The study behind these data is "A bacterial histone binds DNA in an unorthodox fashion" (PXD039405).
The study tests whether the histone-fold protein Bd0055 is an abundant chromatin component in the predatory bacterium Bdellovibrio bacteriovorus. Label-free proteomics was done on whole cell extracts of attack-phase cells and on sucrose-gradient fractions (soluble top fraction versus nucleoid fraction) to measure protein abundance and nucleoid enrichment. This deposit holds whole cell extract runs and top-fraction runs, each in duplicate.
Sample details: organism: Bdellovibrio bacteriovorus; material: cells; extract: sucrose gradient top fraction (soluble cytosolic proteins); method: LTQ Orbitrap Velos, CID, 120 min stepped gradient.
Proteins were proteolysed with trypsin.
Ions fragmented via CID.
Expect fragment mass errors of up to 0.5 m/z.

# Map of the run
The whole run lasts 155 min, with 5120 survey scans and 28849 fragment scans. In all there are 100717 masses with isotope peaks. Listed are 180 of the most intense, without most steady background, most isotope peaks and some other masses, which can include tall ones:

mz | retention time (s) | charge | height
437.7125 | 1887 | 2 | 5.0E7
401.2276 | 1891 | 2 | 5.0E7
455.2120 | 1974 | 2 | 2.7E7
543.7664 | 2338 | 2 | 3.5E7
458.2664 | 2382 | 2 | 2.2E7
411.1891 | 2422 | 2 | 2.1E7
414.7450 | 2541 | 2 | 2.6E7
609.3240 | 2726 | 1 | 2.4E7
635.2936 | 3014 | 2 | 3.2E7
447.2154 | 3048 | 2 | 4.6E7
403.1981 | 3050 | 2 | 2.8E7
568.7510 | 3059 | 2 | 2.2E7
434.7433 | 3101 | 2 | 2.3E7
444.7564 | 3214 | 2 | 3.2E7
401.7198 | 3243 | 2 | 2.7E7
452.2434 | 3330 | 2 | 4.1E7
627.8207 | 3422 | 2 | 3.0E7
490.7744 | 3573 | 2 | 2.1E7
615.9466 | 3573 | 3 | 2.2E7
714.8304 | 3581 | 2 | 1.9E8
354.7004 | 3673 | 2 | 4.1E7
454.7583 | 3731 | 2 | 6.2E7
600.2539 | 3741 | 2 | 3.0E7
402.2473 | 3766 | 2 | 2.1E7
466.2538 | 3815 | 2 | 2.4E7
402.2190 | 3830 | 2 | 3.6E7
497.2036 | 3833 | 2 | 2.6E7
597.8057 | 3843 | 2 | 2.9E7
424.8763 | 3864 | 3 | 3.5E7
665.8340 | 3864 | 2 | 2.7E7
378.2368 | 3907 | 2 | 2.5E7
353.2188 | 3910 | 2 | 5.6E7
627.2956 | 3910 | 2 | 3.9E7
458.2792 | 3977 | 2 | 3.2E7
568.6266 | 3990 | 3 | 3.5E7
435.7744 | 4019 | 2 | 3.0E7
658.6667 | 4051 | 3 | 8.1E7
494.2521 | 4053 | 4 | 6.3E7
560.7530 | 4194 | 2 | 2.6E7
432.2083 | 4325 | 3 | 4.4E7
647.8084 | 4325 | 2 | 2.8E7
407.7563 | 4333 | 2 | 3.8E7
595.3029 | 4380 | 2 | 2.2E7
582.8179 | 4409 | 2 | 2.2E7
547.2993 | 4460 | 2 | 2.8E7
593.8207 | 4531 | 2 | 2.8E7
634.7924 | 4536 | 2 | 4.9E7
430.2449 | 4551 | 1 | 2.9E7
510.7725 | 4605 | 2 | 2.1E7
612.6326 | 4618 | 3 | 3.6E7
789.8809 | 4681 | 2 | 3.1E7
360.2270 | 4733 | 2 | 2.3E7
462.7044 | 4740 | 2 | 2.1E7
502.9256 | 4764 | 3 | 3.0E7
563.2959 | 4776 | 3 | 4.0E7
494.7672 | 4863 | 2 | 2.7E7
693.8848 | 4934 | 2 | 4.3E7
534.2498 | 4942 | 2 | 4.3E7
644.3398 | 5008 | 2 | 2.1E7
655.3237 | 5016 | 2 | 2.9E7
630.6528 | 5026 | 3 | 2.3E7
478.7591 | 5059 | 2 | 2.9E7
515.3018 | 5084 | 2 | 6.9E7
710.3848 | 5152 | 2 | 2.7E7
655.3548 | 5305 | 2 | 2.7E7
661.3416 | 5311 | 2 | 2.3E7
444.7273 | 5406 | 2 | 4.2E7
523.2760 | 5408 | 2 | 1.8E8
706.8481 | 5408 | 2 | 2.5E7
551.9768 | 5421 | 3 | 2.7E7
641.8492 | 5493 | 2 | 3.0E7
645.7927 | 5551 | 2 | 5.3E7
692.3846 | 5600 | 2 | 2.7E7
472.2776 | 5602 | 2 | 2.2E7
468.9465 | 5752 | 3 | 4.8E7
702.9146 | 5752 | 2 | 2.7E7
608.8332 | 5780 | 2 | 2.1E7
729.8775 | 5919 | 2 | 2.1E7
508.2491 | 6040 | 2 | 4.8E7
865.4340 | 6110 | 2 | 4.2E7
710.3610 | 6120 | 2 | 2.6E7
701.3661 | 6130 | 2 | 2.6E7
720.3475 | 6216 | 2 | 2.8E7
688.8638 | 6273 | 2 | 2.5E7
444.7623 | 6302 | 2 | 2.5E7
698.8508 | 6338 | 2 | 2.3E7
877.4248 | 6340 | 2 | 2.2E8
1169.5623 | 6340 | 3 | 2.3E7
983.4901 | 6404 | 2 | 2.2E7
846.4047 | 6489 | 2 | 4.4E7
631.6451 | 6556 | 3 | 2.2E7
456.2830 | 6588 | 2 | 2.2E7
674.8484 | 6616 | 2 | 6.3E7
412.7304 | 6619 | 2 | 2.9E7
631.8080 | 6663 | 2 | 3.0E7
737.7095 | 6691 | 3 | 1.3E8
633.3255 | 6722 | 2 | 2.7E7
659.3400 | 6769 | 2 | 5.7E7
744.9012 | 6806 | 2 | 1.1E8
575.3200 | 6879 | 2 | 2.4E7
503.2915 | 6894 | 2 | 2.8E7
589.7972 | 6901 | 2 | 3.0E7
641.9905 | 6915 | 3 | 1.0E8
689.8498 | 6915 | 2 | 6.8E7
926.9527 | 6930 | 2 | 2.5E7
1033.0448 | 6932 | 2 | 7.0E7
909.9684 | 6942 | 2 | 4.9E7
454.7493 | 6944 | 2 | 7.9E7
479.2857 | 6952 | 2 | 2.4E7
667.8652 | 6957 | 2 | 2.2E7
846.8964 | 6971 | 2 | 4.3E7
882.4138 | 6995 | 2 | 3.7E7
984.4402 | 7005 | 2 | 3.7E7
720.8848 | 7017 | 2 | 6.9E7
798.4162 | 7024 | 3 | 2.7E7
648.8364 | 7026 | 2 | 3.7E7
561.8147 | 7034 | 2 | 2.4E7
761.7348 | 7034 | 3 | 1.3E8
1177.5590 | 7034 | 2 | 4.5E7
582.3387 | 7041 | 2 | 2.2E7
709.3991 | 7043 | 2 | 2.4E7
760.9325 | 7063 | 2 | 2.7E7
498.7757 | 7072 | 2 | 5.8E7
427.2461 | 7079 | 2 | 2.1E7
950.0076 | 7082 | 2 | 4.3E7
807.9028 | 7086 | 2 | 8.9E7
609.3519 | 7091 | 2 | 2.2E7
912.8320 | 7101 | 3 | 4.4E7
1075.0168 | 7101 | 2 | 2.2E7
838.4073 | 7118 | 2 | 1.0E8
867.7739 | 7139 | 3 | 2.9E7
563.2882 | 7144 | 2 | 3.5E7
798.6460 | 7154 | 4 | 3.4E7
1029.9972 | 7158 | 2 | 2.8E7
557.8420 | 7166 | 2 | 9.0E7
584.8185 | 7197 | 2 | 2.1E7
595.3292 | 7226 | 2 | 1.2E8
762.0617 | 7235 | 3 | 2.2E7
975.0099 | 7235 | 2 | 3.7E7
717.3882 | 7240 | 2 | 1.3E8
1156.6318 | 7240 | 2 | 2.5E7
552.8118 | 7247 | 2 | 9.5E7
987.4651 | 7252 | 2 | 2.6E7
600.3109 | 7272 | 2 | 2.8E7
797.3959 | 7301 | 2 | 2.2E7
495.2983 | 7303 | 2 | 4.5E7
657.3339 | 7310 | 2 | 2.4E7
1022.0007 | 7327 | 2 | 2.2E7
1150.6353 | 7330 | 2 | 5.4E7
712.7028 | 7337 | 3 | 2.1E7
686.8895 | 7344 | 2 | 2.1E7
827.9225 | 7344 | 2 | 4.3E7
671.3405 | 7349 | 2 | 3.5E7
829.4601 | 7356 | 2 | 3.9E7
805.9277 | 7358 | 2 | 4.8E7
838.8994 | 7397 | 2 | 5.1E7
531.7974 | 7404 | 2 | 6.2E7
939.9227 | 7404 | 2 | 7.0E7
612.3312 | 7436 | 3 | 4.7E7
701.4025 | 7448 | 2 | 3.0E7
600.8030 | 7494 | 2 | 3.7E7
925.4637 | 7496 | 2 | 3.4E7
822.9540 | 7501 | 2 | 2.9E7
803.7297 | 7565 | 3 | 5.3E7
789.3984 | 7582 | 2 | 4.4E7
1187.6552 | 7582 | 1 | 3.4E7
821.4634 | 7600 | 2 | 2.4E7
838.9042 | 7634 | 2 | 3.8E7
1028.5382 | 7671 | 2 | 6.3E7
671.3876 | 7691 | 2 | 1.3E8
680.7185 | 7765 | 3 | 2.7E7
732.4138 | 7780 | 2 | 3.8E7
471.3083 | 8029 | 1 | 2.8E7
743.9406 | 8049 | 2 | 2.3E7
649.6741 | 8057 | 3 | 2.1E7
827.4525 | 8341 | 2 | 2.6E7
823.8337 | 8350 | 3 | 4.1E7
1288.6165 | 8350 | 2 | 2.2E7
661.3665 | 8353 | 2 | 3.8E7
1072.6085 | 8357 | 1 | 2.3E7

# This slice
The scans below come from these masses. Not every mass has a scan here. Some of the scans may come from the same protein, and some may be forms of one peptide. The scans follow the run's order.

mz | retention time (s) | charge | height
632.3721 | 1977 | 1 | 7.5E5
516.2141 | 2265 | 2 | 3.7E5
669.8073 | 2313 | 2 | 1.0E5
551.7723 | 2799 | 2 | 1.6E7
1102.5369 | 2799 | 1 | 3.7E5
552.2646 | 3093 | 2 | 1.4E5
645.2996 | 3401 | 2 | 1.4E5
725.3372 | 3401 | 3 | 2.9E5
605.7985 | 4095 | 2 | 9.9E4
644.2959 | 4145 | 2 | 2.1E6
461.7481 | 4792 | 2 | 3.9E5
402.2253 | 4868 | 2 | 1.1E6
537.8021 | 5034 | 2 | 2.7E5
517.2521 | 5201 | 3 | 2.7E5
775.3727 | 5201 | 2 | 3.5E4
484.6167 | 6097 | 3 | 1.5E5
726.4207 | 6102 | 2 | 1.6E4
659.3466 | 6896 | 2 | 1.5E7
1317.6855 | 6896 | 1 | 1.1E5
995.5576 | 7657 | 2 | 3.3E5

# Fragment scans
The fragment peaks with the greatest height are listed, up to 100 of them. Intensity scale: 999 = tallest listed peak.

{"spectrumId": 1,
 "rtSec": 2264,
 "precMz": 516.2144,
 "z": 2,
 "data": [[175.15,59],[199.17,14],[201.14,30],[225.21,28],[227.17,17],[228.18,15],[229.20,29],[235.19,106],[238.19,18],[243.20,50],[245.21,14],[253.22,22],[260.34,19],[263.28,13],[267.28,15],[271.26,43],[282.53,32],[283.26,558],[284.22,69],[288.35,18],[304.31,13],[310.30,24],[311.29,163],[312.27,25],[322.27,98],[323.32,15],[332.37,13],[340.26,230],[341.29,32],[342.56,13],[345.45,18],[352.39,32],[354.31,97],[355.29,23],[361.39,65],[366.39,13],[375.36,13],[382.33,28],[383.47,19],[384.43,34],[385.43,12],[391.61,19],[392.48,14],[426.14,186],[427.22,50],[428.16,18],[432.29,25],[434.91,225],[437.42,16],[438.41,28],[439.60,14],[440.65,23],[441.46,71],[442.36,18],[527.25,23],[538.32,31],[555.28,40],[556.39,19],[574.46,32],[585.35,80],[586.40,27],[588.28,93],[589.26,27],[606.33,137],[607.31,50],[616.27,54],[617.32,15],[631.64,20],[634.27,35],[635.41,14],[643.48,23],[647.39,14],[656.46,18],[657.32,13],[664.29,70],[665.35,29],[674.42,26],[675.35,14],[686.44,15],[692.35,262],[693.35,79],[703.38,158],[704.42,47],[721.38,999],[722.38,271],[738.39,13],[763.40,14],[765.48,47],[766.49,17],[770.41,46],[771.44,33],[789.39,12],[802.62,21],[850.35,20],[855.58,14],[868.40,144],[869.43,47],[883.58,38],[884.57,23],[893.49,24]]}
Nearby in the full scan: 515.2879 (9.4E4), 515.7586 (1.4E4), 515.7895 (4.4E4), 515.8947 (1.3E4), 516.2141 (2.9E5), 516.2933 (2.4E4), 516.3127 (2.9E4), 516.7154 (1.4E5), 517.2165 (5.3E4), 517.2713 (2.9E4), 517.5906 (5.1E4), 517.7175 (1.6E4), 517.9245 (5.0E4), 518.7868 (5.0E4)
Peak identities: {"243.20": "y_2 +HS", "340.26": "y_3 +P", "606.33": "y_5 +EH", "721.38": "y_6 +D", "868.40": "y_7 +F", "434.91": "y_7^2", "311.29": "b_2 +YF", "426.14": "b_3 +D", "555.28": "b_4 +E", "692.35": "b_5 +H", "225.21": "y_2-H2O", "322.27": "y_3-H2O", "588.28": "y_5-H2O", "703.38": "y_6-H2O", "674.42": "b_5-H2O", "283.26": "a_2", "527.25": "a_4", "664.29": "a_5", "427.22": "b_3 iso1", "556.39": "b_4 iso1", "589.26": "y_5-H2O iso1", "607.31": "y_5 iso1", "675.35": "b_5-H2O iso1", "693.35": "b_5 iso1", "704.42": "y_6-H2O iso1", "722.38": "y_6 iso1", "869.43": "y_7 iso1"}
Best hit: YFDEHPHS (very strong)
Source protein: Riboflavin biosynthesis protein (ribC, Q6MMW6)

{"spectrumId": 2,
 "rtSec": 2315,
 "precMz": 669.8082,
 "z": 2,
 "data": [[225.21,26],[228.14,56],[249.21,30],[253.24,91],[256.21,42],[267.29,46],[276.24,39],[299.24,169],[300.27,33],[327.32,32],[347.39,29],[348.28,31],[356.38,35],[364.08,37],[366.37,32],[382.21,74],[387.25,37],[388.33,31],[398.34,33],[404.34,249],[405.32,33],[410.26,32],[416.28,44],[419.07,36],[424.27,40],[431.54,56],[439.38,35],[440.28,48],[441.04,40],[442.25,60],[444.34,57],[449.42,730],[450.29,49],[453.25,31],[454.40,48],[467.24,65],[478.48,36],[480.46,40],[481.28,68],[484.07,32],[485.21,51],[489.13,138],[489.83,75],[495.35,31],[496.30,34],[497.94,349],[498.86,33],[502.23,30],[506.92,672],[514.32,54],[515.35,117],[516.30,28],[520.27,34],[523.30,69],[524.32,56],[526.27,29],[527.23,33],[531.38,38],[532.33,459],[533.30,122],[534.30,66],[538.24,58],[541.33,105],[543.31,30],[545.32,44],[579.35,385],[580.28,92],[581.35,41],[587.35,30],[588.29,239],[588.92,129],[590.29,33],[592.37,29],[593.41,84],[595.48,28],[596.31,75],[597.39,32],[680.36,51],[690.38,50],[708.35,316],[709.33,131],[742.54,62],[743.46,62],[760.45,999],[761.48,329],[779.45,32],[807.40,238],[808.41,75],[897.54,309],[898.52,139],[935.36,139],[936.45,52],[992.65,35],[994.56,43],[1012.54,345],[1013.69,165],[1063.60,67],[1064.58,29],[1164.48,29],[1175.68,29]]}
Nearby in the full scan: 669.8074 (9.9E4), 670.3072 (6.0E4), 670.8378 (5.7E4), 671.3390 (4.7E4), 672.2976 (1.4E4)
Peak identities: {"276.24": "y_2 +TR", "347.39": "y_3 +A", "404.34": "y_4 +G", "532.33": "y_5 +Q", "760.45": "y_7 +EV", "897.54": "y_8 +H", "449.42": "y_8^2", "1012.54": "y_9 +D", "506.92": "y_9^2", "1175.68": "y_10 +Y", "588.29": "y_10^2", "327.32": "b_2 +YY", "442.25": "b_3 +D", "579.35": "b_4 +H", "708.35": "b_5 +E", "807.40": "b_6 +V", "935.36": "b_7 +Q", "1063.60": "b_9 +GA", "1164.48": "b_10 +T", "387.25": "y_4-NH3", "514.32": "y_5-H2O", "515.35": "y_5-NH3", "742.54": "y_7-H2O", "743.46": "y_7-NH3", "994.56": "y_9-H2O", "497.94": "y_9-H2O^2", "424.27": "b_3-H2O", "690.38": "b_5-H2O", "299.24": "a_2", "680.36": "a_5", "779.45": "a_6", "405.32": "y_4 iso1", "516.30": "y_5-NH3 iso1", "533.30": "y_5 iso1", "580.28": "b_4 iso1", "709.33": "b_5 iso1", "761.48": "y_7 iso1", "808.41": "b_6 iso1", "898.52": "y_8 iso1", "936.45": "b_7 iso1", "1013.69": "y_9 iso1", "1064.58": "b_9 iso1"}
Best hit: YYDHEVQGATR (very strong)
Source protein: Phosphoribosylformylglycinamidine synthase subunit PurL (purL, Q6MIZ0)

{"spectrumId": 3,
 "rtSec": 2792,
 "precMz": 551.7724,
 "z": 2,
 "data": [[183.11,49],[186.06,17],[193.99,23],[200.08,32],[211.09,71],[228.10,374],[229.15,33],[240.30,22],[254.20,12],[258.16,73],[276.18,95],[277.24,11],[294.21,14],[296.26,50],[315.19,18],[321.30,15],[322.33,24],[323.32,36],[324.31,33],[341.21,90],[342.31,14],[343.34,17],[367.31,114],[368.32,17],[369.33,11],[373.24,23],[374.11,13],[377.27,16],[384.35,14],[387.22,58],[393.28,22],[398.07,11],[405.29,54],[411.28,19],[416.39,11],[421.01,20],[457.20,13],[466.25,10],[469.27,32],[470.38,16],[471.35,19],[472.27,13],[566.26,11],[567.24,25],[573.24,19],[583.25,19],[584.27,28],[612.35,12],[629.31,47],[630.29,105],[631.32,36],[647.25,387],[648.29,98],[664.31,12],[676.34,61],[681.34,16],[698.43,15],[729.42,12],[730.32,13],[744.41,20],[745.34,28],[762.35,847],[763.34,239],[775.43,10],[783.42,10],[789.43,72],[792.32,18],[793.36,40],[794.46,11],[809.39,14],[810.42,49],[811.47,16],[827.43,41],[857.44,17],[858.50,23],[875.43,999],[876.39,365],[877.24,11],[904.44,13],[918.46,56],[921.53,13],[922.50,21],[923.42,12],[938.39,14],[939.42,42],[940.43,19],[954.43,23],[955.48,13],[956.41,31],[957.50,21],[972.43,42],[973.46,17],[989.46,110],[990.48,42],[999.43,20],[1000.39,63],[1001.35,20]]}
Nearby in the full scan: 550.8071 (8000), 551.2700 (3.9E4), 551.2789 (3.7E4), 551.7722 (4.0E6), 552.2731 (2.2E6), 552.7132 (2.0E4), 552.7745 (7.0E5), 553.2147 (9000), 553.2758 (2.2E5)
Peak identities: {"276.18": "y_2 +EK", "405.29": "y_3 +E", "647.25": "y_5 +QN", "762.35": "y_6 +D", "875.43": "y_7 +L", "989.46": "y_8 +N", "228.10": "b_2 +LN", "341.21": "b_3 +L", "584.27": "b_5 +DQ", "827.43": "b_7 +NE", "956.41": "b_8 +E", "258.16": "y_2-H2O", "387.22": "y_3-H2O", "629.31": "y_5-H2O", "630.29": "y_5-NH3", "745.34": "y_6-NH3", "972.43": "y_8-NH3", "211.09": "b_2-NH3", "323.32": "b_3-H2O", "567.24": "b_5-NH3", "810.42": "b_7-NH3", "939.42": "b_8-NH3", "200.08": "a_2", "631.32": "y_5-NH3 iso1", "648.29": "y_5 iso1", "763.34": "y_6 iso1", "811.47": "b_7-NH3 iso1", "876.39": "y_7 iso1", "940.43": "b_8-NH3 iso1", "957.50": "b_8 iso1", "973.46": "y_8-NH3 iso1", "990.48": "y_8 iso1"}
Best hit: LNLDQNEEK (very strong)
Source protein: DnaK deletion suppressor protein (dksA, Q6MHM2)

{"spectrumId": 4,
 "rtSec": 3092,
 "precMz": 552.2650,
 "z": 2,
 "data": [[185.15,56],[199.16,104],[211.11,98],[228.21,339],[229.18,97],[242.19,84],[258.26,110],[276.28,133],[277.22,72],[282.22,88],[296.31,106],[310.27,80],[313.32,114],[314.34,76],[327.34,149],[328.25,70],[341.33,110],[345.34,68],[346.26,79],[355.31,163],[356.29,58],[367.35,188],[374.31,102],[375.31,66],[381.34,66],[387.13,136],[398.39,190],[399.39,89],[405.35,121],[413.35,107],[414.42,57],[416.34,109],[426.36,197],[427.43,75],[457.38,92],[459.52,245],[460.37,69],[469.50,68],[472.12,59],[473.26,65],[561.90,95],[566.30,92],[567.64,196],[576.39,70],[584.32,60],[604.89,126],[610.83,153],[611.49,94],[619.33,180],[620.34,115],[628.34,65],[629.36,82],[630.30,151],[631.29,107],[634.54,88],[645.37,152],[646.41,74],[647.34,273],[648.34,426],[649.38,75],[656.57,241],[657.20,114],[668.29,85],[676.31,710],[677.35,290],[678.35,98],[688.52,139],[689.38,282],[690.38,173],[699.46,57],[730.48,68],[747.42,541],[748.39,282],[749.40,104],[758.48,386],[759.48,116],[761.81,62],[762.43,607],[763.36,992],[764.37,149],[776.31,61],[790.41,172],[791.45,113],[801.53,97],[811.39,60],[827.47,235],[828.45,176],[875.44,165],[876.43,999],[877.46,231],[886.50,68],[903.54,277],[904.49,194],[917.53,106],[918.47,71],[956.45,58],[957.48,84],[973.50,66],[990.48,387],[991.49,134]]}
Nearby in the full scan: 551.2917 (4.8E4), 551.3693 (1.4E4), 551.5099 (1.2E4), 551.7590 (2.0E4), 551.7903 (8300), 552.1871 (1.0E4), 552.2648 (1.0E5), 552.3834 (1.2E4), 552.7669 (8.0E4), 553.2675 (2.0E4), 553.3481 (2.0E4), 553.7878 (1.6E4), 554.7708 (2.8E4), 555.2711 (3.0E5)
Against scan 3, the neutral mass is about 0.99 Da heavier. The peaks in common include that scan's b_2, b_3, b_5, y_2 and y_3.
Peak identities: {"276.28": "y_2 +EK", "405.35": "y_3 +E", "648.34": "y_5 +QN[+0.9840]", "763.36": "y_6 +D", "876.43": "y_7 +L", "990.48": "y_8 +N", "228.21": "b_2 +LN", "341.33": "b_3 +L", "584.32": "b_5 +DQ", "699.46": "b_6 +N[+0.9840]", "957.48": "b_8 +EE", "630.30": "y_5-H2O", "973.50": "y_8-NH3", "211.11": "b_2-NH3", "566.30": "b_5-H2O", "811.39": "b_7-NH3", "313.32": "a_3", "649.38": "y_5 iso1", "764.37": "y_6 iso1", "877.46": "y_7 iso1", "991.49": "y_8 iso1"}
Best hit: LNLDQN[+0.9840]EEK (strong)
Source protein: DnaK deletion suppressor protein (dksA, Q6MHM2)

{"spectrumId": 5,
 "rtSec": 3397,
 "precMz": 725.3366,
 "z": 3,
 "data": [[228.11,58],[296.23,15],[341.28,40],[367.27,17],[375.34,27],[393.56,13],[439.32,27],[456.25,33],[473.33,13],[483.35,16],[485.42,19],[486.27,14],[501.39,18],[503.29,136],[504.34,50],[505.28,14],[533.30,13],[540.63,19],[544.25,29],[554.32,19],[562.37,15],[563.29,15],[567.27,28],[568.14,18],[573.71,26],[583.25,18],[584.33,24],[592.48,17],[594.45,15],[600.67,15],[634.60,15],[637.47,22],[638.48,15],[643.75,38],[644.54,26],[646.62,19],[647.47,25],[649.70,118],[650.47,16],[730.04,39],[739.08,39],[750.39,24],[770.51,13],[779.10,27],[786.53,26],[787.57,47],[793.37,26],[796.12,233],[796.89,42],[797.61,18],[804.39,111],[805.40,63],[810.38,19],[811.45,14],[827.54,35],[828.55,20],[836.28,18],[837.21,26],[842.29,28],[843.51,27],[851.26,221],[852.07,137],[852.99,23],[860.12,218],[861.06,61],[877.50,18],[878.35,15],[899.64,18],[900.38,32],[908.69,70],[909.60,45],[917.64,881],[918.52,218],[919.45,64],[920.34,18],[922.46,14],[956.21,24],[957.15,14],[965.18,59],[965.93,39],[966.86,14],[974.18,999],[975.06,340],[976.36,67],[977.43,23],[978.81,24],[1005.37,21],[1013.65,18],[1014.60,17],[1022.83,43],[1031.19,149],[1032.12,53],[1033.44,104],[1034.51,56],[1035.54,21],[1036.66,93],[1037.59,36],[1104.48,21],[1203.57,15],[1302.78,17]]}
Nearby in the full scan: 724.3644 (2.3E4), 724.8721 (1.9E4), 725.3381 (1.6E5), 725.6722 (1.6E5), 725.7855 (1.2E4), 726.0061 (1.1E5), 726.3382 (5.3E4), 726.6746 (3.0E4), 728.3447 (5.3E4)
Against scan 3, this peptide measures about 1071.46 Da heavier. Recurring here: that scan's b_2, b_3 and b_5.
Peak identities: {"375.34": "y_3 +TVR", "503.29": "y_4 +Q", "804.39": "y_7 +EGD", "976.36": "y_9 +GD", "1033.44": "y_10 +G", "796.12": "y_14^2", "860.12": "y_15^2 +Q", "917.64": "y_16^2 +D", "974.18": "y_17^2 +L", "649.70": "y_17^3", "1031.19": "y_18^2 +N", "228.11": "b_2 +LN", "341.28": "b_3 +L", "456.25": "b_4 +D", "584.33": "b_5 +Q", "750.39": "b_13^2", "900.38": "b_16^2 +GDQ", "567.27": "b_5-NH3", "851.26": "y_15-H2O^2 or y_15-NH3^2", "504.34": "y_4 iso1", "805.40": "y_7 iso1", "977.43": "y_9 iso1", "1034.51": "y_10 iso1"}
Best hit: LNLDQNEEK[+57.0215]GGDEGDQTVR (moderate); or LNLDQNEE[+57.0215]KGGDEGDQTVR (very weak)
Source protein: DnaK deletion suppressor protein (dksA, Q6MHM2), if the peptide is right

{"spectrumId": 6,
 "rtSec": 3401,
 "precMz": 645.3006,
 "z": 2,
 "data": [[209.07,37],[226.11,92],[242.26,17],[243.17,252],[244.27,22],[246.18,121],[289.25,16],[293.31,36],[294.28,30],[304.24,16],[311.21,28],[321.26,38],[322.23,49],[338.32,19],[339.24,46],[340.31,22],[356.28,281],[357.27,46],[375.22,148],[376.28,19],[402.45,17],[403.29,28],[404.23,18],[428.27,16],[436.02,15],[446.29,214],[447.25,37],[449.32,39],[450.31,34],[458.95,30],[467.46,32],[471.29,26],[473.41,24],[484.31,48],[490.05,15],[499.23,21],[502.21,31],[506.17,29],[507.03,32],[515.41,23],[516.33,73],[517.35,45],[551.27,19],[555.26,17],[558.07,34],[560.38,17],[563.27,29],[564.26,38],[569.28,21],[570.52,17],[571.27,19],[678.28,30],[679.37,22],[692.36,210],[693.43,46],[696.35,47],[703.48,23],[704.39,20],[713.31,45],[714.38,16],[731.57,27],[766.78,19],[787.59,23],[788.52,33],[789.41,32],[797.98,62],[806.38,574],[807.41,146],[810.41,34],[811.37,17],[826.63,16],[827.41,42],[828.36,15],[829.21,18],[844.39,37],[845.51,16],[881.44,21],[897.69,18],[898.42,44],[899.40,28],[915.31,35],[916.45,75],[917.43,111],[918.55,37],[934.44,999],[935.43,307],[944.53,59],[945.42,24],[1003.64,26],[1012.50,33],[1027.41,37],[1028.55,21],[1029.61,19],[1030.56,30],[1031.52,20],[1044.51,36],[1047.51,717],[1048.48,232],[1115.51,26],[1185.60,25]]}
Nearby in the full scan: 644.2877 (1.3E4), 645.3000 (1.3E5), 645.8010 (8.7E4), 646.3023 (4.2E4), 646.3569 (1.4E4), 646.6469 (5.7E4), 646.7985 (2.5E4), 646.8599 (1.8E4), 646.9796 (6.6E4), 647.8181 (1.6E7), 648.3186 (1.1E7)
Peak identities: {"246.18": "y_2 +AR", "375.22": "y_3 +E", "446.29": "y_4 +A", "692.36": "y_6 +DM", "806.38": "y_7 +N", "934.44": "y_8 +Q", "1047.51": "y_9 +I", "243.17": "b_2 +NQ", "356.28": "b_3 +I", "484.31": "b_4 +Q", "713.31": "b_6 +ND", "844.39": "b_7 +M", "1044.51": "b_9 +AE", "1115.51": "b_10 +A", "916.45": "y_8-H2O", "917.43": "y_8-NH3", "1030.56": "y_9-NH3", "226.11": "b_2-NH3", "339.24": "b_3-NH3", "696.35": "b_6-NH3", "827.41": "b_7-NH3", "898.42": "b_8-NH3", "1027.41": "b_9-NH3", "376.28": "y_3 iso1", "447.25": "y_4 iso1", "693.43": "y_6 iso1", "714.38": "b_6 iso1", "807.41": "y_7 iso1", "828.36": "b_7-NH3 iso1", "845.51": "b_7 iso1", "899.40": "b_8-NH3 iso1", "918.55": "y_8-NH3 iso1", "935.43": "y_8 iso1", "1028.55": "b_9-NH3 iso1", "1031.52": "y_9-NH3 iso1", "1048.48": "y_9 iso1"}
Best hit: NQIQNDMAEAR (very strong)
Source protein: Riboflavin biosynthesis protein (ribC, Q6MMW6)

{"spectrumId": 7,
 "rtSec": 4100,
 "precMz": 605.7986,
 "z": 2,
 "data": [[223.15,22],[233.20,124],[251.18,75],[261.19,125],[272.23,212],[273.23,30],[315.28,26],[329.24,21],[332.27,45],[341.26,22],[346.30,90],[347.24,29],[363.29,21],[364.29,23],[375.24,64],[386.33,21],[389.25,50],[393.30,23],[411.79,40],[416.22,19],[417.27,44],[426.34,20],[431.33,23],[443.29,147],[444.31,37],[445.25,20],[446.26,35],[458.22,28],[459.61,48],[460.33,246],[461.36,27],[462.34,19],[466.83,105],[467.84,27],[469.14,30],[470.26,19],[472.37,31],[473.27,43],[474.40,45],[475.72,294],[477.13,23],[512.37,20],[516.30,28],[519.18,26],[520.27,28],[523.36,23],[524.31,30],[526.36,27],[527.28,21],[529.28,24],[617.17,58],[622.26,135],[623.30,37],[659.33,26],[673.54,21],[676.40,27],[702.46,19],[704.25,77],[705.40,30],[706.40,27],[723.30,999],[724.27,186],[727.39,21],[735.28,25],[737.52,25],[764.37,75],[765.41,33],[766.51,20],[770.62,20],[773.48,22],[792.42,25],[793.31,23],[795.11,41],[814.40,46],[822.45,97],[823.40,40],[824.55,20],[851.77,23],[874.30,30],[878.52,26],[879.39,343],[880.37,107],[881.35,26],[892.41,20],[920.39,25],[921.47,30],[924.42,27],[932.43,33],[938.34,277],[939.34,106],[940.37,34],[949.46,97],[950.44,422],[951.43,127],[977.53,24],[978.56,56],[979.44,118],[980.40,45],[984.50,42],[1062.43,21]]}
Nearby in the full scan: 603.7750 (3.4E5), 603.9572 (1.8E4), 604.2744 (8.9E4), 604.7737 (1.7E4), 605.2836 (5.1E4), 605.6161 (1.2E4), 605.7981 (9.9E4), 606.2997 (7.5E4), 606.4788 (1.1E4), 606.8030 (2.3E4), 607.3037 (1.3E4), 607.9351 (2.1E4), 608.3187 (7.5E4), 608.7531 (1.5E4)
Peak identities: {"393.30": "y_3 +M[+15.9949]AR", "622.26": "y_5 +DN", "723.30": "y_6 +T", "822.45": "y_7 +V", "879.39": "y_8 +G", "950.44": "y_9 +A", "475.72": "y_9^2", "261.19": "b_2 +FL", "332.27": "b_3 +A", "389.25": "b_4 +G", "932.43": "y_9-H2O", "466.83": "y_9-H2O^2", "233.20": "a_2", "460.33": "a_5", "623.30": "y_5 iso1", "724.27": "y_6 iso1", "823.40": "y_7 iso1", "880.37": "y_8 iso1", "951.43": "y_9 iso1"}
Best hit: FLAGVTDNM[+15.9949]AR (very strong)
Source protein: Phosphoribosylformylglycinamidine synthase subunit PurL (purL, Q6MIZ0)

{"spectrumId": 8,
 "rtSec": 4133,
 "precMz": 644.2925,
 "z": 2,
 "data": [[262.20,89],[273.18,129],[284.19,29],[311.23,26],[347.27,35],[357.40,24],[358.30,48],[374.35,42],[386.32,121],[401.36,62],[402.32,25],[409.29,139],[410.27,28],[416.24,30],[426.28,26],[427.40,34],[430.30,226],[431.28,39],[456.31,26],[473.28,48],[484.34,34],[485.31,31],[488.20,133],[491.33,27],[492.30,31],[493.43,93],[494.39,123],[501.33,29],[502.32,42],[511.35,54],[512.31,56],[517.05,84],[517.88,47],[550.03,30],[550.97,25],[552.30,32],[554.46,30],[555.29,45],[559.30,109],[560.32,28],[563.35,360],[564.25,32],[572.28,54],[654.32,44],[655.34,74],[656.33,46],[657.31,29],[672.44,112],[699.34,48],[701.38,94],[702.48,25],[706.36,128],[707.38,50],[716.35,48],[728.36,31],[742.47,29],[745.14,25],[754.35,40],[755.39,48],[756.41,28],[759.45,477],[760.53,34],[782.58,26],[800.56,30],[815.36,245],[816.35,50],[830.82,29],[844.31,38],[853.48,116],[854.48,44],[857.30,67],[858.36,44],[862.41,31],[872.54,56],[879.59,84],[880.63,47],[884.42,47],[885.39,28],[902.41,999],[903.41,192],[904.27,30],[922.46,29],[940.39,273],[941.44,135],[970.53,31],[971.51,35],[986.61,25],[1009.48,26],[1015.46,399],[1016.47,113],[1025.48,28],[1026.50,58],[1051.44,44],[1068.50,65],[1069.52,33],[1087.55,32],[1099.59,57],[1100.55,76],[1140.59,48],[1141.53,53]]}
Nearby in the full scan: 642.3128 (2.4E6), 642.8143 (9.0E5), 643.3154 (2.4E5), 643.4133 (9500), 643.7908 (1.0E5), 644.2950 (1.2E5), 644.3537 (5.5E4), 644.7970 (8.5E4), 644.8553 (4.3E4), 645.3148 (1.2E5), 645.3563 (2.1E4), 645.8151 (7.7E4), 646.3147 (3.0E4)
Peak identities: {"262.20": "y_2 +DK", "409.29": "y_3 +F", "572.28": "y_4 +Y", "701.38": "y_5 +E", "815.36": "y_6 +N", "902.41": "y_7 +S", "1015.46": "y_8 +I", "273.18": "b_3 +SGQ", "386.32": "b_4 +I", "473.28": "b_5 +S", "716.35": "b_7 +NE", "1026.50": "b_9 +YF", "1141.53": "b_10 +D", "555.29": "y_4-NH3", "884.42": "y_7-H2O", "563.35": "y_9-H2O^2", "456.31": "b_5-NH3", "699.34": "b_7-NH3", "862.41": "b_8-NH3", "1009.48": "b_9-NH3", "358.30": "a_4", "559.30": "a_6", "410.27": "y_3 iso1", "702.48": "y_5 iso1", "816.35": "y_6 iso1", "903.41": "y_7 iso1", "1016.47": "y_8 iso1"}
Best hit: SGQISNEYFDK (strong)
Source protein: Orotate phosphoribosyltransferase (pyrE, Q6MP84)

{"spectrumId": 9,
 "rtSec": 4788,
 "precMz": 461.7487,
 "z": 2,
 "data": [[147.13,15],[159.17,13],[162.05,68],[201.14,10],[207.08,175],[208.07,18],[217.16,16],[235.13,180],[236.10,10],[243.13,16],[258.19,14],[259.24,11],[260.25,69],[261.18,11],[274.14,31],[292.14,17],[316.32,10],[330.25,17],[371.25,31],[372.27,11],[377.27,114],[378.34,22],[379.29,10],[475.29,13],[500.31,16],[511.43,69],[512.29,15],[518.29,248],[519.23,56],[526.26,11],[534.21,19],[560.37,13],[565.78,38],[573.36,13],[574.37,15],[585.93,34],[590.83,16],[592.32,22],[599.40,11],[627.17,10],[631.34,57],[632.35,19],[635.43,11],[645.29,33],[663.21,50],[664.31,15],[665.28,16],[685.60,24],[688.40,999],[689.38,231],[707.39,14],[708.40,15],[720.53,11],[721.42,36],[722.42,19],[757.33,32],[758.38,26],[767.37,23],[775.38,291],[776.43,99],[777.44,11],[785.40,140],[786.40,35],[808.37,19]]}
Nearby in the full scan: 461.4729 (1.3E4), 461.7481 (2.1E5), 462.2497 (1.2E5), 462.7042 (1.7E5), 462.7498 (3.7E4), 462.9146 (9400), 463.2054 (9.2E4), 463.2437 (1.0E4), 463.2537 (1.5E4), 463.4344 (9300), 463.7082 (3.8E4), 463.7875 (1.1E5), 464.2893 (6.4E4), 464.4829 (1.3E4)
Peak identities: {"260.25": "y_2 +LK", "518.29": "y_4 +EE", "631.34": "y_5 +I", "688.40": "y_6 +G", "775.38": "y_7 +S", "235.13": "b_2 +FS", "663.21": "b_6", "776.43": "b_7 +L", "371.25": "y_3-H2O", "757.33": "y_7-H2O", "274.14": "b_3-H2O", "645.29": "b_6-H2O", "207.08": "a_2", "377.27": "a_4", "519.23": "y_4 iso1", "632.35": "y_5 iso1", "664.31": "b_6 iso1", "689.38": "y_6 iso1", "777.44": "b_7 iso1"}
Best hit: FSGIEELK (very strong)
Source protein: Riboflavin biosynthesis protein (ribC, Q6MMW6)

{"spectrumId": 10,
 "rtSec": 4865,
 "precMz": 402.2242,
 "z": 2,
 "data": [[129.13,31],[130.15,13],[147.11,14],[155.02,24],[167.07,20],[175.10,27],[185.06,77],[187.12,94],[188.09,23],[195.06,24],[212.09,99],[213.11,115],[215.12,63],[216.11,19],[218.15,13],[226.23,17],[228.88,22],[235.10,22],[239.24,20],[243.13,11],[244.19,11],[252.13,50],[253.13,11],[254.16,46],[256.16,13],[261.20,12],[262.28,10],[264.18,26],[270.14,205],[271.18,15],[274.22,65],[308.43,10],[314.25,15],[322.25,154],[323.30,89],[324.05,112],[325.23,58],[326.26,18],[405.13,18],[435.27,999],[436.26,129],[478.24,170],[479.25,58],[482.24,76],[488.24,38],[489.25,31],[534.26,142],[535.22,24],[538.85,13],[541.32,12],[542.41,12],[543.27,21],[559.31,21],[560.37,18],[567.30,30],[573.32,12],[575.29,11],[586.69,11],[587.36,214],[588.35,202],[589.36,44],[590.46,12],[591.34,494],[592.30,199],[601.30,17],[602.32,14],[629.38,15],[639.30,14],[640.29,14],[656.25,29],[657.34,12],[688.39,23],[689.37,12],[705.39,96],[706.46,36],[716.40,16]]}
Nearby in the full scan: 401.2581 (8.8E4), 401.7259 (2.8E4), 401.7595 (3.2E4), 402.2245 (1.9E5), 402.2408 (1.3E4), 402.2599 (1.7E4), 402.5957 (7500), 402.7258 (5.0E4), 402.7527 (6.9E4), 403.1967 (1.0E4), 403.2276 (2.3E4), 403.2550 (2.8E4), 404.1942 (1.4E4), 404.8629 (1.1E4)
Peak identities: {"175.10": "y_1 +R", "322.25": "y_2 +F", "435.27": "y_3 +I", "534.26": "y_4 +V", "591.34": "y_5 +G", "688.39": "y_6 +P", "213.11": "b_2 +DP", "270.14": "b_3 +G", "482.24": "b_5 +VI", "195.06": "b_2-H2O", "252.13": "b_3-H2O", "185.06": "a_2", "436.26": "y_3 iso1", "535.22": "y_4 iso1", "592.30": "y_5 iso1", "689.37": "y_6 iso1"}
Best hit: DPGVIFR (very strong)
Source protein: Phosphoribosylformylglycinamidine synthase subunit PurL (purL, Q6MIZ0)

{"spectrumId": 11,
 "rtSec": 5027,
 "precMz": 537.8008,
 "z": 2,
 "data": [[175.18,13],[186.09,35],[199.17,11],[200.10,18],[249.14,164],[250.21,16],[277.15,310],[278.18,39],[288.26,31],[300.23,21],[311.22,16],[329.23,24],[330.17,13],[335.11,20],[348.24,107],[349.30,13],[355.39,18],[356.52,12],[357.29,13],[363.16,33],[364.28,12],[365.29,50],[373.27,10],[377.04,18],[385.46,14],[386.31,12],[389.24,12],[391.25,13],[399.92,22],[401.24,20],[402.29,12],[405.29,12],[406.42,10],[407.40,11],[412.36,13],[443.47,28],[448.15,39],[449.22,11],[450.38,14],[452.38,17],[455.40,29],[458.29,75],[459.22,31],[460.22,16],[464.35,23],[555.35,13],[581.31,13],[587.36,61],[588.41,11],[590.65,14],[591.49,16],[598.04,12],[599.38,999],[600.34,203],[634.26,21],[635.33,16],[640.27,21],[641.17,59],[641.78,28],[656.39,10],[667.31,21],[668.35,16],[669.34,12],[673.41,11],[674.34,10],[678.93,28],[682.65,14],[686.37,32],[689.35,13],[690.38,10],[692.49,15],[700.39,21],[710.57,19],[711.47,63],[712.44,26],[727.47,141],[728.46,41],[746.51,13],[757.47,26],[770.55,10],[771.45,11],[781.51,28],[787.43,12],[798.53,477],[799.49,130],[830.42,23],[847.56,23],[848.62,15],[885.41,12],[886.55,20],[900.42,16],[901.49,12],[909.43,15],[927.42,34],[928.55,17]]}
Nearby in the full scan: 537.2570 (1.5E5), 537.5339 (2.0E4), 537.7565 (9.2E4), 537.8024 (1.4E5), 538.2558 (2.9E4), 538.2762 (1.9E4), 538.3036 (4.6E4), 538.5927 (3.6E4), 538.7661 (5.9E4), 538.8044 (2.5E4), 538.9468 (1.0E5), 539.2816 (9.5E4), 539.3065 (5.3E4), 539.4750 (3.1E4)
Peak identities: {"288.26": "y_2 +LR", "599.38": "y_5 +PTL", "300.23": "y_5^2", "727.47": "y_6 +Q", "798.53": "y_7 +A", "399.92": "y_7^2", "464.35": "y_8^2 +E", "277.15": "b_2 +FE", "348.24": "b_3 +A", "781.51": "y_7-NH3", "458.29": "b_4-H2O", "249.14": "a_2", "600.34": "y_5 iso1", "728.46": "y_6 iso1", "799.49": "y_7 iso1"}
Best hit: FEAQPTLLR (very strong)
Source protein: Orotate phosphoribosyltransferase (pyrE, Q6MP84)

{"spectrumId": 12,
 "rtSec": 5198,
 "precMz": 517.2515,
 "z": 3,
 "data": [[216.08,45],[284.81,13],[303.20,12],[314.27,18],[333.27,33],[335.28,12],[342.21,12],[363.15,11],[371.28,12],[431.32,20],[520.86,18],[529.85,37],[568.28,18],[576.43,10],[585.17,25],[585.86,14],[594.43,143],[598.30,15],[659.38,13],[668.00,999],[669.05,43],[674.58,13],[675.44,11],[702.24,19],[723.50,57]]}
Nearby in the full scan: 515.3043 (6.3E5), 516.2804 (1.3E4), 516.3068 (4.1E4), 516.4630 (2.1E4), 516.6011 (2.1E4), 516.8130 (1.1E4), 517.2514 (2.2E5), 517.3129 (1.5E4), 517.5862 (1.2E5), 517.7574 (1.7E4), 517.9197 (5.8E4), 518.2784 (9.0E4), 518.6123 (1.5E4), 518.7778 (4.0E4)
Peak identities: {"529.85": "y_8^2", "594.43": "y_9^2 +E", "668.00": "y_10^2 +F", "216.08": "b_2 +SQ"}
Best hit: SQFEELFTHQQR (very strong)
Source protein: Phosphoribosylformylglycinamidine synthase subunit PurL (purL, Q6MIZ0)

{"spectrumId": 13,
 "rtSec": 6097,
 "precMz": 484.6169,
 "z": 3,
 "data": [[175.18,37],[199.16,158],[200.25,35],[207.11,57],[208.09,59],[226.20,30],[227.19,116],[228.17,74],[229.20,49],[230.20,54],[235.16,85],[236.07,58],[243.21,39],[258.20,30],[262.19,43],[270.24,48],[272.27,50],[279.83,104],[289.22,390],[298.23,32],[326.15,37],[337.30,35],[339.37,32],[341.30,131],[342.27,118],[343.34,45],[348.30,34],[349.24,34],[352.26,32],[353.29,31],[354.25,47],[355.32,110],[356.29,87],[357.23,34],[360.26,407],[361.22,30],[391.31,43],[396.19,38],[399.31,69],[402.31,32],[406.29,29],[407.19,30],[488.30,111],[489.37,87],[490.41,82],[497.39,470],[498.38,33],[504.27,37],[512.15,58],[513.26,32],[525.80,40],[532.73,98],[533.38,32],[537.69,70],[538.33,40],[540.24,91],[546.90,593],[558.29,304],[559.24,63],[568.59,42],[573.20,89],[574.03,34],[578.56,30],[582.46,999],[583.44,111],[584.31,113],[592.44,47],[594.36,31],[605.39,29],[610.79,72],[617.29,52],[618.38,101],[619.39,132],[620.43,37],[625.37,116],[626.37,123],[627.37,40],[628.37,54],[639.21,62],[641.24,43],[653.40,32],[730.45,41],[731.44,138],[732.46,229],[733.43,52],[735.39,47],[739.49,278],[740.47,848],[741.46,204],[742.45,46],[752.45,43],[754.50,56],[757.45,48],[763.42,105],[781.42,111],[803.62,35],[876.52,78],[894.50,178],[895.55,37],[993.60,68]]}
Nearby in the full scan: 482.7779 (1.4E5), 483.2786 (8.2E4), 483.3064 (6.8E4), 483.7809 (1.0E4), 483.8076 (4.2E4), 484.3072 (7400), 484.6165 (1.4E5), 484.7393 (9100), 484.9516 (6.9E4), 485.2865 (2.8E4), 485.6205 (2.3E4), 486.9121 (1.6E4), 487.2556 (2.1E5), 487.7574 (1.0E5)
Peak identities: {"175.18": "y_1 +R", "289.22": "y_3 +GG", "360.26": "y_4 +A", "558.29": "y_6 +VV", "279.83": "y_6^2", "605.39": "y_12^2", "243.21": "b_2 +EI", "399.31": "b_3 +R", "781.42": "b_7", "894.50": "b_8 +I", "993.60": "b_9 +V", "497.39": "b_9^2", "546.90": "b_10^2 +V", "582.46": "b_11^2 +A", "540.24": "y_6-H2O", "763.42": "b_7-H2O", "488.30": "b_9-H2O^2", "361.22": "y_4 iso1", "559.24": "y_6 iso1", "895.55": "b_8 iso1"}
Best hit: EIRPGDLIVVAGGR (very strong)
Source protein: Phosphoribosylformylglycinamidine synthase subunit PurL (purL, Q6MIZ0)

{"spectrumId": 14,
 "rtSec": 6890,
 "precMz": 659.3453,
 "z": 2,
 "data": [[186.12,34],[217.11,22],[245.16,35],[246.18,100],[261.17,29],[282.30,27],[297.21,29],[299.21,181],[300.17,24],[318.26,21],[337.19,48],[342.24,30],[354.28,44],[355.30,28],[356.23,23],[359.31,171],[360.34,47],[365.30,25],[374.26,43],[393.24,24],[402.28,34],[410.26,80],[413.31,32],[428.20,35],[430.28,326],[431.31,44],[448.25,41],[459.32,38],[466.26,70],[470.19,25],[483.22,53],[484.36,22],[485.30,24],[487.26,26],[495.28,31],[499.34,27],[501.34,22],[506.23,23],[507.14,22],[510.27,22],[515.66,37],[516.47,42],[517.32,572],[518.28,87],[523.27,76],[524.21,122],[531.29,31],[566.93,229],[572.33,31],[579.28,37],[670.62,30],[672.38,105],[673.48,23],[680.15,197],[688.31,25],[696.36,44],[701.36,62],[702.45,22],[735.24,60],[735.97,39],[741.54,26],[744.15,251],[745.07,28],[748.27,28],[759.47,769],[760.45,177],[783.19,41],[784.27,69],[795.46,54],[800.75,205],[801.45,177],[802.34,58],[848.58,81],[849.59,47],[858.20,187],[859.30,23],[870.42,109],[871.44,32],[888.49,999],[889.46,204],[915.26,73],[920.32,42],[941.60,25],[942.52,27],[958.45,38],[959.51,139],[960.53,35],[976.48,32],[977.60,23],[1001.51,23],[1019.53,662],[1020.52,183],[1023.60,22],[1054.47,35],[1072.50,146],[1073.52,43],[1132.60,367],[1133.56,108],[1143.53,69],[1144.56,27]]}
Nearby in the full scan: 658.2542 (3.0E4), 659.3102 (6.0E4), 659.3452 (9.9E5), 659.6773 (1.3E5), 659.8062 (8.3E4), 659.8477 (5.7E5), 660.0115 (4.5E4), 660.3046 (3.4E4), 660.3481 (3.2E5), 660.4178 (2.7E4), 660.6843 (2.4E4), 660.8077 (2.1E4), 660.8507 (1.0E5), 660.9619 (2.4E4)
Peak identities: {"246.18": "y_2 +AR", "359.31": "y_3 +L", "517.32": "y_5 +SA", "759.47": "y_7 +IE", "888.49": "y_8 +E", "1019.53": "y_9 +M", "1132.60": "y_10 +L", "566.93": "y_10^2", "186.12": "b_2 +GQ", "299.21": "b_3 +L", "672.38": "b_6 +MEI", "801.45": "b_7 +E", "959.51": "b_9 +SA", "1072.50": "b_10 +L", "1143.53": "b_11 +A", "342.24": "y_3-NH3", "499.34": "y_5-H2O", "741.54": "y_7-H2O", "1001.51": "y_9-H2O", "870.42": "b_8-H2O", "942.52": "b_9-NH3", "1054.47": "b_10-H2O", "402.28": "a_4", "531.29": "a_5", "430.28": "y_4 or b_4", "360.34": "y_3 iso1", "518.28": "y_5 iso1", "673.48": "b_6 iso1", "760.45": "y_7 iso1", "802.34": "b_7 iso1", "889.46": "y_8 iso1", "960.53": "b_9 iso1", "1020.52": "y_9 iso1", "1073.52": "b_10 iso1", "1133.56": "y_10 iso1", "1144.56": "b_11 iso1"}
Best hit: GQLMEIESALAR (very strong)
Source protein: DnaK deletion suppressor protein (dksA, Q6MHM2)

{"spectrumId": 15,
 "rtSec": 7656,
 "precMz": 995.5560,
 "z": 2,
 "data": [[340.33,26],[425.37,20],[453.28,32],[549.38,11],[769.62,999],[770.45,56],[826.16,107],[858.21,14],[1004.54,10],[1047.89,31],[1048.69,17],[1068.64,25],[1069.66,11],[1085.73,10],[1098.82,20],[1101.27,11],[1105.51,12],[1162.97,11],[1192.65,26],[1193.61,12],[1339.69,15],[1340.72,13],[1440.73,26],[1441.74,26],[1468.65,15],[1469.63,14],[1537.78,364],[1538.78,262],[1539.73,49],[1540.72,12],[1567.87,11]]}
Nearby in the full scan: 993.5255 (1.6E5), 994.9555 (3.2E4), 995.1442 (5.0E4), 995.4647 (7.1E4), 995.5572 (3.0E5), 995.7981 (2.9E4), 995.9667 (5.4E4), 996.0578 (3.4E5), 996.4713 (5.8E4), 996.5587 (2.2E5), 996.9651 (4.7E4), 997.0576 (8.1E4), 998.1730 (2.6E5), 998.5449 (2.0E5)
Peak identities: {"549.38": "y_5", "1440.73": "y_13", "1537.78": "y_14 +P", "769.62": "y_14^2", "826.16": "y_15^2 +I", "340.33": "b_3 +LII", "1085.73": "b_9", "425.37": "a_4", "1538.78": "y_14 iso1"}
Best hit: LIIIPPFQYEGAVVSSTR (strong)
Source protein: Riboflavin biosynthesis protein (ribC, Q6MMW6)

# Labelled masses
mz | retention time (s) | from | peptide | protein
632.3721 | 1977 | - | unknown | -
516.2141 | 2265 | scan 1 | YFDEHPHS | ribC
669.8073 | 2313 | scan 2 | YYDHEVQGATR | purL
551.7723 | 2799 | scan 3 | LNLDQNEEK | dksA
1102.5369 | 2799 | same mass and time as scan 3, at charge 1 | LNLDQNEEK | dksA
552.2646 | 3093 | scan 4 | LNLDQN[+0.9840]EEK | dksA
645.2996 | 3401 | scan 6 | NQIQNDMAEAR | ribC
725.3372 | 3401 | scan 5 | LNLDQNEEK[+57.0215]GGDEGDQTVR (uncertain) | dksA, if the peptide is right
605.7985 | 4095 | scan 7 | FLAGVTDNM[+15.9949]AR | purL
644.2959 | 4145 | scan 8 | SGQISNEYFDK | pyrE
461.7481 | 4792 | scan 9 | FSGIEELK | ribC
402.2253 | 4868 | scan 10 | DPGVIFR | purL
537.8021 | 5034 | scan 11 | FEAQPTLLR | pyrE
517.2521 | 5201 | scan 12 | SQFEELFTHQQR | purL
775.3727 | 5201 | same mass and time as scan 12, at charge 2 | SQFEELFTHQQR | purL
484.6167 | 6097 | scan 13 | EIRPGDLIVVAGGR | purL
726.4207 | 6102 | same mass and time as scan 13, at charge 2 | EIRPGDLIVVAGGR | purL
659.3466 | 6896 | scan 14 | GQLMEIESALAR | dksA
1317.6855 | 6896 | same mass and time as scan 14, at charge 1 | GQLMEIESALAR | dksA
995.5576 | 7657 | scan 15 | LIIIPPFQYEGAVVSSTR | ribC

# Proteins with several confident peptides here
- Scans 1, 6, 9 and 15: 4 peptides of Riboflavin biosynthesis protein (ribC, Q6MMW6). These scans cover residues 150-167, 287-305 and 307-314 of its 314 residues.
- Scans 2, 7, 10, 12 and 13: 5 peptides of Phosphoribosylformylglycinamidine synthase subunit PurL (purL, Q6MIZ0). These scans cover residues 86-96, 384-390, 445-458, 670-680 and 957-968 of its 1009 residues.
- Scans 3, 4 and 14: 2 peptides of DnaK deletion suppressor protein (dksA, Q6MHM2). These scans cover residues 43-51 and 77-88 of its 135 residues. Scan 5 may belong here too.
- Scans 8 and 11: 2 peptides of Orotate phosphoribosyltransferase (pyrE, Q6MP84). These scans cover residues 32-42 and 45-53 of its 179 residues.